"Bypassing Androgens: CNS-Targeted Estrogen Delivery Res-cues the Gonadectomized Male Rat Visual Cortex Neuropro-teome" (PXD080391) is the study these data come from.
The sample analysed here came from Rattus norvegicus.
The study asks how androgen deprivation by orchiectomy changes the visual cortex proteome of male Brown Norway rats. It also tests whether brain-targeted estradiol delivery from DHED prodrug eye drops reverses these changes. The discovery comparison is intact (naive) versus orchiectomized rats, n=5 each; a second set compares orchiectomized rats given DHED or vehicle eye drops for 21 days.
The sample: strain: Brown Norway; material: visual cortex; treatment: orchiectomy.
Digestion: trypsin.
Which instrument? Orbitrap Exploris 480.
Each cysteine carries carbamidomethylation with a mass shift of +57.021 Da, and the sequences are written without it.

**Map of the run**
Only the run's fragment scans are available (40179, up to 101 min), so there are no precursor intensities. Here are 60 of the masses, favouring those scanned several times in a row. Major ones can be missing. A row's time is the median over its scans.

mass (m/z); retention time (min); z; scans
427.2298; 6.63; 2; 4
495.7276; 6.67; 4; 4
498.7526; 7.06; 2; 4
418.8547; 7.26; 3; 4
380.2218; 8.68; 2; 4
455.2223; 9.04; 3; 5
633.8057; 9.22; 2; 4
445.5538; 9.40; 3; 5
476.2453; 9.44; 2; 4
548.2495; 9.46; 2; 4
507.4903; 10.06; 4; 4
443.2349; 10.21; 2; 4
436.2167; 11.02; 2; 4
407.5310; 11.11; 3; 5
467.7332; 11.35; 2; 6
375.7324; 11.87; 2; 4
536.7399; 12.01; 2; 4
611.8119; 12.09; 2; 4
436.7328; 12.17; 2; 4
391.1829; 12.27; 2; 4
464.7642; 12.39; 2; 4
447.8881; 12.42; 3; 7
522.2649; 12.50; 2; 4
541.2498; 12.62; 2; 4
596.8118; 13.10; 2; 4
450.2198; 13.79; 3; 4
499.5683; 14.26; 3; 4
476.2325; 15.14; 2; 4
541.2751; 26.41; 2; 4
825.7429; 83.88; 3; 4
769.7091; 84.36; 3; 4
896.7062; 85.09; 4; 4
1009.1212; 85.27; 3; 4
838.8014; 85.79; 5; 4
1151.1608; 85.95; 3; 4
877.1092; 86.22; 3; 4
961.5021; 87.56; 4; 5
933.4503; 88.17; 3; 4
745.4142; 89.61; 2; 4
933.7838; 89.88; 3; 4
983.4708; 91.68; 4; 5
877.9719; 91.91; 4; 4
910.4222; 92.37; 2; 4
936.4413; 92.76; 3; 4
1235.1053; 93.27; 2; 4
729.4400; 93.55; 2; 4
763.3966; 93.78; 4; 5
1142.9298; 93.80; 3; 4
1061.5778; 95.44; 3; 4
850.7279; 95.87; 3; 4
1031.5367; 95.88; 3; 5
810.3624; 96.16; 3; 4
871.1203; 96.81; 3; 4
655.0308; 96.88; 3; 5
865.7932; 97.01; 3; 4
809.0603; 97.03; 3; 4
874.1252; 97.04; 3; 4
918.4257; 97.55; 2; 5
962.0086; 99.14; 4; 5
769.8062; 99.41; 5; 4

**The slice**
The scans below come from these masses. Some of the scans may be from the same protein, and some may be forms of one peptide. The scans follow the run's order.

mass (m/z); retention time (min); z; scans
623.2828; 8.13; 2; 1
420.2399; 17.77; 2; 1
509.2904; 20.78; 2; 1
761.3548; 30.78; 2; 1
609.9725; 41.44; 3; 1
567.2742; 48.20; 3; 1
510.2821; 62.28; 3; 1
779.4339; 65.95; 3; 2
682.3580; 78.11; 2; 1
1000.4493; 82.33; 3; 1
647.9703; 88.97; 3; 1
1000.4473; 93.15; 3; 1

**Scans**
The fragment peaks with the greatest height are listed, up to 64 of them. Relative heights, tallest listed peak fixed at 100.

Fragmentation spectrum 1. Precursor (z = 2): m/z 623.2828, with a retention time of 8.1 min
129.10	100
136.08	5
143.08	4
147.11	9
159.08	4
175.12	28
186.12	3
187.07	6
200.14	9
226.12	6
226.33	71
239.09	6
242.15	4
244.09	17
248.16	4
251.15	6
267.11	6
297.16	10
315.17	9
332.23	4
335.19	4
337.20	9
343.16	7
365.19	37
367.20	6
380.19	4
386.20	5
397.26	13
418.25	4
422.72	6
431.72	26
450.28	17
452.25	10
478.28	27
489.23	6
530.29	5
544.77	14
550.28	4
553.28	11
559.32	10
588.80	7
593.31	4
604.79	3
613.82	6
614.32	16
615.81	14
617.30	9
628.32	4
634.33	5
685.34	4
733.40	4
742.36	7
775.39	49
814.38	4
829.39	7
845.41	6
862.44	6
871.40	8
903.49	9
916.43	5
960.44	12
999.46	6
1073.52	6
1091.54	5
Possible sequences:
1. TGGGGSSGGGGAGPGGR | 90%
Protein: Protein PRRC2A (Prrc2a, Q6MG48)
Labelled peaks: 175.12 = y(1); 628.32 = y(8); 685.34 = y(9); 742.36 = y(10); 829.39 = y(11); 916.43 = y(12); 159.08 = b(2)
Looks chimeric with: ADGVKPQTNSTK [z=2] - 147.11 = y(1); 187.07 = b(2); 244.09 = b(3); 248.16 = y(2); 335.19 = y(3); 343.16 = b(4); 550.28 = y(5); 775.39 = y(7); 903.49 = y(8)

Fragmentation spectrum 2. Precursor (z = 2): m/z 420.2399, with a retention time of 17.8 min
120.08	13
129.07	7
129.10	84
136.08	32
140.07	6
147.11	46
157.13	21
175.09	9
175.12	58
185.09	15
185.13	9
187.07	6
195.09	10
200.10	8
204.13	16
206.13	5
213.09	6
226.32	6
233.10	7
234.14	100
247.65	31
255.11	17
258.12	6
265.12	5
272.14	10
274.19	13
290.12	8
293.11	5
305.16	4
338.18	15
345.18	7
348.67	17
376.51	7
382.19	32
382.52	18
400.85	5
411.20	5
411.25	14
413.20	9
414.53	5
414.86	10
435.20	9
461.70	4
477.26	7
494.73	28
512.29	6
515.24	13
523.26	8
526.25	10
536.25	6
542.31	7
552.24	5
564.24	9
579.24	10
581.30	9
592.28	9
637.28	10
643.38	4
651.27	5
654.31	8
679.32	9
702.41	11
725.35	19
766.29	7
Possible sequences:
1. HGLQSLGK | 90%
Protein: Protein PRRC2A (Prrc2a, Q6MG48)
Labelled peaks: 147.11 = y(1); 204.13 = y(2); 702.41 = y(7); 195.09 = b(2); 523.26 = b(5); 129.10 = y(1)-H2O; 338.18 = b(7)-H2O(2+)

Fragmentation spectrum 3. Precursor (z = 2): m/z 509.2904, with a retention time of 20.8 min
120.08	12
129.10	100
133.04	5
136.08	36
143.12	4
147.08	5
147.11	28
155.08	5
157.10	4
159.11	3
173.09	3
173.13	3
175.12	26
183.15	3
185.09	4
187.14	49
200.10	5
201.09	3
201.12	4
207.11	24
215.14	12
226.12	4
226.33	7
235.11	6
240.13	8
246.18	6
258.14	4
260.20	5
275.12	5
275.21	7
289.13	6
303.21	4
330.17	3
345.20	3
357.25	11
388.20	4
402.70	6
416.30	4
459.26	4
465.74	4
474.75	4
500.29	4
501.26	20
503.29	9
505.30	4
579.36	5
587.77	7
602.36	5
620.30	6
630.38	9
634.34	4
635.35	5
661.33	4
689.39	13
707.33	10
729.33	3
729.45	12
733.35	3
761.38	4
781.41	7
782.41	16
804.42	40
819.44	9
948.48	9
Possible sequences:
1. CKVTATPLK | 90%
Protein: Pre-rRNA-processing protein TSR2 homolog (Tsr2, A0A8I5ZLR7)
Labelled peaks: 147.11 = y(1); 260.20 = y(2); 357.25 = y(3); 630.38 = y(6); 729.45 = y(7); 289.13 = b(2); 388.20 = b(3); 661.33 = b(6); 129.10 = y(1)-H2O; 133.04 = a(1); 500.29 = parent-H2O(2+)
Looks chimeric with: TLDSVAKER [z=2] - 175.12 = y(1); 215.14 = b(2); 330.17 = b(3); 503.29 = y(4); 602.36 = y(5); 689.39 = y(6); 804.42 = y(7)

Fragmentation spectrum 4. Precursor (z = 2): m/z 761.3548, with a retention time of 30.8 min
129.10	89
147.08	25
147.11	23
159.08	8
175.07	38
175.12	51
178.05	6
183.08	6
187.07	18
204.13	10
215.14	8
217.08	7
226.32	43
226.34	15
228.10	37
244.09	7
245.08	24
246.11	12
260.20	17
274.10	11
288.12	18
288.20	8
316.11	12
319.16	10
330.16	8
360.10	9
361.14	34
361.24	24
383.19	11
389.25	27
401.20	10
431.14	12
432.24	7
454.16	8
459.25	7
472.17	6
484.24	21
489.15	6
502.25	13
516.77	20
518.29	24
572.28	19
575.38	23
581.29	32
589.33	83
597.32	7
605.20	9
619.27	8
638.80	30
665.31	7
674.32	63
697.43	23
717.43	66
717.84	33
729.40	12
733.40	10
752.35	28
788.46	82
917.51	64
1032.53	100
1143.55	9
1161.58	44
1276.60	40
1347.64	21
Possible sequences:
1. SSAN[+0.9840]EDEAKAETIR | 99%
Protein: Synapsin-2 (Syn2, Q63537)
Labelled peaks: 175.12 = y(1); 288.20 = y(2); 389.25 = y(3); 518.29 = y(4); 589.33 = y(5); 717.43 = y(6); 788.46 = y(7); 917.51 = y(8); 459.25 = y(8)(2+); 1032.53 = y(9); 516.77 = y(9)(2+); 1161.58 = y(10); 581.29 = y(10)(2+); 1276.60 = y(11); 638.80 = y(11)(2+); 1347.64 = y(12); 674.32 = y(12)(2+); 717.84 = y(13)(2+); 175.07 = b(2); 246.11 = b(3); 361.14 = b(4); 605.20 = b(6); 572.28 = y(10)-H2O(2+); 665.31 = y(12)-H2O(2+); 228.10 = b(3)-H2O; 472.17 = b(5)-H2O; 147.08 = a(2); 752.35 = parent-H2O(2+); 159.08 = int(SA); 187.07 = int(AN[+0.9840]); 215.14 = int(TI); 217.08 = int(N[+0.9840]E-CO); 245.08 = int(N[+0.9840]E); 274.10 = int(SAN[+0.9840]); 316.11 = int(AN[+0.9840]E); 360.10 = int(N[+0.9840]ED); 431.14 = int(AN[+0.9840]ED); 489.15 = int(N[+0.9840]EDE)

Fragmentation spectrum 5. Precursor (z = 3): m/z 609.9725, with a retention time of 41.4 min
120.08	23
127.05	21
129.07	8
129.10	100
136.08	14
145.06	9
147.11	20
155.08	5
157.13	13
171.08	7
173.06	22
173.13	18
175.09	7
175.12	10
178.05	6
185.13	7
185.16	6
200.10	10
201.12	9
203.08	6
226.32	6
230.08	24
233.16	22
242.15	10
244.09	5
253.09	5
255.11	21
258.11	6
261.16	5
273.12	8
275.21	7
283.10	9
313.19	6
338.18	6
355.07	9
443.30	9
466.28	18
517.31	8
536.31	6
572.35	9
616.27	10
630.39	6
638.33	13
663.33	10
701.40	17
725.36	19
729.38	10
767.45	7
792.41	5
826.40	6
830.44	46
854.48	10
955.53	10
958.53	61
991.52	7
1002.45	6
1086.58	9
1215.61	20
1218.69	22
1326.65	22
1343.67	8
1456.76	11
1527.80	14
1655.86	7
Possible sequences:
1. GDGAALQEMTSHINQKK | 99%
Protein: Pre-rRNA-processing protein TSR2 homolog (Tsr2, A0A8I5ZLR7)
Labelled peaks: 147.11 = y(1); 275.21 = y(2); 517.31 = y(4); 630.39 = y(5); 767.45 = y(6); 854.48 = y(7); 955.53 = y(8); 1086.58 = y(9); 1215.61 = y(10); 1343.67 = y(11); 1456.76 = y(12); 1527.80 = y(13); 1655.86 = y(15); 173.06 = b(2); 230.08 = b(3); 129.10 = y(1)-H2O; 1326.65 = y(11)-NH3; 663.33 = y(11)-H2O(2+); 283.10 = b(4)-H2O; 145.06 = a(2); 200.10 = int(GAA); 244.09 = int(DGA); 313.19 = int(ALQ); 338.18 = int(SHI)
Looks chimeric with: SLYHDITGDTSGDYRK [z=3] - 201.12 = b(2); 466.28 = y(3); 616.27 = b(5); 638.33 = y(5); 725.36 = y(6); 826.40 = y(7); 1002.45 = b(9)

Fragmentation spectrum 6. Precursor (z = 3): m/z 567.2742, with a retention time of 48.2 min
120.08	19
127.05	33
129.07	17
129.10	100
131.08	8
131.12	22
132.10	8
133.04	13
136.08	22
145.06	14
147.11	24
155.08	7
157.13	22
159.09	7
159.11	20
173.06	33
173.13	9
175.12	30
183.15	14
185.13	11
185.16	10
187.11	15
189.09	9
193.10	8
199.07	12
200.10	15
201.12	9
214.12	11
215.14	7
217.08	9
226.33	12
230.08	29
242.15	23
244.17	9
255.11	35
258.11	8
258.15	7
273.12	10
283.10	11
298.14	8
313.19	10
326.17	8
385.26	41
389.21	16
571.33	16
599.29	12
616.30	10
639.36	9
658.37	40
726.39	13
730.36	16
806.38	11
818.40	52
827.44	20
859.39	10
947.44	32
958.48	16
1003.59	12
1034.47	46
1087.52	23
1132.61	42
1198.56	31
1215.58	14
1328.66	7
Against scan 5, this peptide measures about 128.09 Da lighter. Shared peaks include that scan's b(2), b(3) and y(1). Moved by the same mass: scan 5's y(4) to 389.21 (y(3) here), y(6) to 639.36 (y(5) here), y(7) to 726.39 (y(6) here), y(8) to 827.44 (y(7) here), y(9) to 958.48 (y(8) here).
Possible sequences:
1. GDGAALQEMTSHINQK | 99%
Protein: Pre-rRNA-processing protein TSR2 homolog (Tsr2, A0A8I5ZLR7)
Labelled peaks: 147.11 = y(1); 389.21 = y(3); 639.36 = y(5); 726.39 = y(6); 827.44 = y(7); 958.48 = y(8); 1087.52 = y(9); 1215.58 = y(10); 1328.66 = y(11); 173.06 = b(2); 230.08 = b(3); 129.10 = y(1)-H2O; 258.15 = y(2)-NH3; 1198.56 = y(10)-NH3; 599.29 = y(10)-H2O(2+); 283.10 = b(4)-H2O; 145.06 = a(2); 200.10 = int(GAA); 313.19 = int(ALQ)

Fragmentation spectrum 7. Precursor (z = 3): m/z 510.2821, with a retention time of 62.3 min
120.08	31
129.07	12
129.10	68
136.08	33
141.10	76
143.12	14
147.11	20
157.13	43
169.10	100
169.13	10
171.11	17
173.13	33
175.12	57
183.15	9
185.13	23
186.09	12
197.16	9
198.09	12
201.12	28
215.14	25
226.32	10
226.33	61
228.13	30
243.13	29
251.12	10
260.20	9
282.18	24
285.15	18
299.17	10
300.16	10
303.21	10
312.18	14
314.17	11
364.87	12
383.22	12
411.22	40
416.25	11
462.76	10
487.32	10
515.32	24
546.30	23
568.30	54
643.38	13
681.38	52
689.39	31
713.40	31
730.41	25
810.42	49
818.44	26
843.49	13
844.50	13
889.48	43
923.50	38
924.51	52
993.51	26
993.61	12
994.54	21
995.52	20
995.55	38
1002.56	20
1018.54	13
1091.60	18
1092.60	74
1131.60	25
Possible sequences:
1. INAVELAEGSLEKR | 90%
Protein: T-complex 11 like 1 (Tcp11l1, A0A8I5ZPS2)
Labelled peaks: 175.12 = y(1); 303.21 = y(2); 689.39 = y(6); 818.44 = y(7); 889.48 = y(8); 1002.56 = y(9); 1131.60 = y(10); 228.13 = b(2); 299.17 = b(3)
Looks chimeric with: KISSVQSIVPALEIANAHR [z=4] - 312.18 = y(2); 416.25 = b(4); 515.32 = b(5); 568.30 = y(5); 643.38 = b(6); 681.38 = y(6); 730.41 = b(7); 810.42 = y(7); 843.49 = b(8); 923.50 = y(8); 994.54 = y(9); 1091.60 = y(10)

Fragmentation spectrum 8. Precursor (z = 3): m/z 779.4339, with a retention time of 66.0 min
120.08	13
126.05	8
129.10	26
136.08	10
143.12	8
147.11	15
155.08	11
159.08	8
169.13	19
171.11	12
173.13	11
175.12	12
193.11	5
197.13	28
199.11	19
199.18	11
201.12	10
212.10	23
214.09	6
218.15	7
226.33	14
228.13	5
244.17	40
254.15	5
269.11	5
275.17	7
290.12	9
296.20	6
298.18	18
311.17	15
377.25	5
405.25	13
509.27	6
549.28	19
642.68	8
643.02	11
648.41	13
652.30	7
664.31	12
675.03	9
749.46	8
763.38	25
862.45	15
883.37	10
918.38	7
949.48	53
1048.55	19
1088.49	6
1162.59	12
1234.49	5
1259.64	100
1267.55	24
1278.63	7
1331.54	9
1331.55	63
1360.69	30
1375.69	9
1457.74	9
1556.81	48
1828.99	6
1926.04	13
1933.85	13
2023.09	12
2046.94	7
Possible sequences: unidentified
Several fragments fit a peptide of similar m/z: VPTPNVSVVDLTCR [z=2] - 175.12 = y(1); 197.13 = b(2); 298.18 = b(3); 509.27 = b(5); 549.28 = y(4); 664.31 = y(5); 763.38 = y(6); 862.45 = y(7); 949.48 = y(8); 1048.55 = y(9); 1162.59 = y(10); 1259.64 = y(11); 1360.69 = y(12); 1457.74 = y(13)

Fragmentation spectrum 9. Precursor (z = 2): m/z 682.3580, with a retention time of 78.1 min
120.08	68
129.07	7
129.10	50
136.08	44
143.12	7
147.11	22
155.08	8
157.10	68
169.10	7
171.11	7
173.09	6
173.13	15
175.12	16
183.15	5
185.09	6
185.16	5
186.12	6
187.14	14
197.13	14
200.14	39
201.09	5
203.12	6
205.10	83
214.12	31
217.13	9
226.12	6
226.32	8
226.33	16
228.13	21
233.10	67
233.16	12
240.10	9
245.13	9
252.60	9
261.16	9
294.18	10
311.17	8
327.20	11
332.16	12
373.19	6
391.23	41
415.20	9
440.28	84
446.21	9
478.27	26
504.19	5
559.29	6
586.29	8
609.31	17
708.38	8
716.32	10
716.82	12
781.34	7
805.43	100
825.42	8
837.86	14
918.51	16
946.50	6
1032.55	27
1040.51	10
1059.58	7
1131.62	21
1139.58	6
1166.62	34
Possible sequences:
1. TMVNLPVMSPFK | 99%
Protein: Inositol-trisphosphate 3-kinase A (Itpka, P17105)
Labelled peaks: 147.11 = y(1); 294.18 = y(2); 391.23 = y(3); 478.27 = y(4); 609.31 = y(5); 708.38 = y(6); 805.43 = y(7); 918.51 = y(8); 1032.55 = y(9); 1131.62 = y(10); 233.10 = b(2); 332.16 = b(3); 446.21 = b(4); 559.29 = b(5); 129.10 = y(1)-H2O; 205.10 = a(2); 157.10 = int(SP-CO); 185.09 = int(SP); 186.12 = int(VN-CO); 197.13 = int(PV); 200.14 = int(NL-CO); 214.12 = int(VN); 217.13 = int(PF-CO); 228.13 = int(NL); 245.13 = int(PF); 327.20 = int(VNL); 415.20 = int(PVMS); 120.08 = F immonium

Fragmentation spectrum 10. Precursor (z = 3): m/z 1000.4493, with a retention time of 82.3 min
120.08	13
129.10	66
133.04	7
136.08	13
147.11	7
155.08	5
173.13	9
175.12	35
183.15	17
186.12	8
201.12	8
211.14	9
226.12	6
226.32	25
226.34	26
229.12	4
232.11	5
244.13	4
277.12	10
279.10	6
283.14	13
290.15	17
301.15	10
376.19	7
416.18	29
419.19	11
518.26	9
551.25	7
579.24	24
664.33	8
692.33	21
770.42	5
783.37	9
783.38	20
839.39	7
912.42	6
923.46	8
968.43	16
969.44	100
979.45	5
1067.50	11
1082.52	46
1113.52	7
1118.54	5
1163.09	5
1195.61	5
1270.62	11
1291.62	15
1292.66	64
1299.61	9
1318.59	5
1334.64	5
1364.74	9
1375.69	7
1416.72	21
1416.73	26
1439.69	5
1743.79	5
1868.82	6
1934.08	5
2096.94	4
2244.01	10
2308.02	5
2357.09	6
Possible sequences:
1. DGKDYIFEVMDCSM[+15.9949]PLIGEHQVEDR | 80%
2. DGKDYIFEVM[+15.9949]DCSMPLIGEHQVEDR | 15%
Protein: Synapsin-2 (Syn2, Q63537)
Labelled peaks, taking the likeliest candidate: 175.12 = y(1); 290.15 = y(2); 419.19 = y(3); 518.26 = y(4); 783.38 = y(6); 912.42 = y(7); 969.44 = y(8); 1082.52 = y(9); 1195.61 = y(10); 1292.66 = y(11); 1439.69 = y(12); 2308.02 = y(19); 301.15 = b(3); 416.18 = b(4); 579.24 = b(5); 692.33 = b(6); 839.39 = b(7); 968.43 = b(8); 1067.50 = b(9); 1375.69 = y(12)-CH4SO; 1868.82 = y(16)-CH4SO; 2096.94 = y(18)-CH4SO; 2244.01 = y(19)-CH4SO; 2357.09 = y(20)-CH4SO; 283.14 = b(3)-H2O; 551.25 = a(5); 664.33 = a(6); 183.15 = int(PL-CO); 186.12 = int(GK); 201.12 = int(EV-CO); 211.14 = int(PL); 229.12 = int(EV); 244.13 = int(KD); 277.12 = int(FE); 279.10 = int(DY); 376.19 = int(FEV); 120.08 = F immonium; 133.04 = C(cam) immonium; 136.08 = Y immonium

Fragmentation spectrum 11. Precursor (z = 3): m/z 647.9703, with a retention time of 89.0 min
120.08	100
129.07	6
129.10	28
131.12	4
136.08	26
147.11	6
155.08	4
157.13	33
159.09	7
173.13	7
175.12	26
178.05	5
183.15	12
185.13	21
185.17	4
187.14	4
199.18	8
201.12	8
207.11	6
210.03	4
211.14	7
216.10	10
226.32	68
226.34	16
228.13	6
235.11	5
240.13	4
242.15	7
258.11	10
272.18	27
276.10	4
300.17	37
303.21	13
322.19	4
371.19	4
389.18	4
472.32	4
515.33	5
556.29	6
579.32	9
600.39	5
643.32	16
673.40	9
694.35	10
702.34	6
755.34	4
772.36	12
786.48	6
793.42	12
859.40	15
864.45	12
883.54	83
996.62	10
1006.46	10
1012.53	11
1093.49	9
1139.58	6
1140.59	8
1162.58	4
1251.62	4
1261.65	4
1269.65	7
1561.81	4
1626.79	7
Possible sequences:
1. SQSLTNAFSFSESSFFR | 99%
Protein: Synapsin-2 (Syn2, Q63537)
Labelled peaks: 175.12 = y(1); 322.19 = y(2); 556.29 = y(4); 643.32 = y(5); 772.36 = y(6); 859.40 = y(7); 1006.46 = y(8); 1093.49 = y(9); 216.10 = b(2); 702.34 = b(7); 120.08 = F immonium
Looks chimeric with: ALLQM[+15.9949]VQQFAVDFEKR [z=3] - 185.13 = b(2); 303.21 = y(2); 579.32 = y(4); 694.35 = y(5); 793.42 = y(6); 864.45 = y(7); 1139.58 = y(9)

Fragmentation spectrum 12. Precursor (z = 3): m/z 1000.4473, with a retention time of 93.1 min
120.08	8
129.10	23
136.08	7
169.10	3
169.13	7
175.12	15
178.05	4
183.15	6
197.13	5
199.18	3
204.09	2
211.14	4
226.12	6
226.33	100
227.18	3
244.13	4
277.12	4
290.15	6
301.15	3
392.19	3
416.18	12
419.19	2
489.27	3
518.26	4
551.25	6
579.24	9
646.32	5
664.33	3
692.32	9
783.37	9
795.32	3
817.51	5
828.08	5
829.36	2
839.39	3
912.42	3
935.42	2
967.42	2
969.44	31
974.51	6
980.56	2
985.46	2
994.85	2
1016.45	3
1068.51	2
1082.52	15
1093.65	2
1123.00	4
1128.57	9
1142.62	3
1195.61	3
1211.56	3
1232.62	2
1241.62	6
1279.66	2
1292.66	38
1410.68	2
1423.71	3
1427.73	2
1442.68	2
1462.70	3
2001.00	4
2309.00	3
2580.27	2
Possible sequences:
1. DGKDYIFEVM[+15.9949]DCSMPLIGEHQVEDR | 95%
Protein: Synapsin-2 (Syn2, Q63537)
Labelled peaks: 175.12 = y(1); 290.15 = y(2); 419.19 = y(3); 518.26 = y(4); 646.32 = y(5); 783.37 = y(6); 392.19 = y(6)(2+); 912.42 = y(7); 969.44 = y(8); 1082.52 = y(9); 1195.61 = y(10); 1292.66 = y(11); 1423.71 = y(12); 1016.45 = y(17)(2+); 301.15 = b(3); 416.18 = b(4); 579.24 = b(5); 692.32 = b(6); 839.39 = b(7); 551.25 = a(5); 664.33 = a(6); 183.15 = int(PL-CO); 199.18 = int(LI-CO); 211.14 = int(PL); 227.18 = int(LI); 244.13 = int(KD); 277.12 = int(FE); 489.27 = int(IFEV); 120.08 = F immonium; 136.08 = Y immonium

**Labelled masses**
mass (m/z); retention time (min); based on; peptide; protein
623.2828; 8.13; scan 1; TGGGGSSGGGGAGPGGR; Prrc2a
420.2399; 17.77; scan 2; HGLQSLGK; Prrc2a
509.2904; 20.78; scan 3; CKVTATPLK; Tsr2
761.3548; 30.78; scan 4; SSAN[+0.9840]EDEAKAETIR; Syn2
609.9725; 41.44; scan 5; GDGAALQEMTSHINQKK; Tsr2
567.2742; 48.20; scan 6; GDGAALQEMTSHINQK; Tsr2
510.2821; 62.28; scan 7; INAVELAEGSLEKR; Tcp11l1
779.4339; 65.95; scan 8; unknown; -
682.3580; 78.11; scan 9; TMVNLPVMSPFK; Itpka
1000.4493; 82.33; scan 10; DGKDYIFEVMDCSM[+15.9949]PLIGEHQVEDR (site uncertain); Syn2
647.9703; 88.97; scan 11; SQSLTNAFSFSESSFFR; Syn2
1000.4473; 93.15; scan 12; DGKDYIFEVM[+15.9949]DCSMPLIGEHQVEDR; Syn2

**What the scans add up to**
- Scans 1 and 2: 2 peptides of Protein PRRC2A (Prrc2a, Q6MG48). These scans cover residues 42-49 and 1406-1422 of its 2161 residues.
- Scans 3, 5 and 6: 3 peptides of Pre-rRNA-processing protein TSR2 homolog (Tsr2, A0A8I5ZLR7). These scans cover residues 139-164 of its 227 residues.
- Scans 4, 10, 11 and 12: 3 peptides of Synapsin-2 (Syn2, Q63537). These scans cover residues 380-404 and 544-574 of its 586 residues.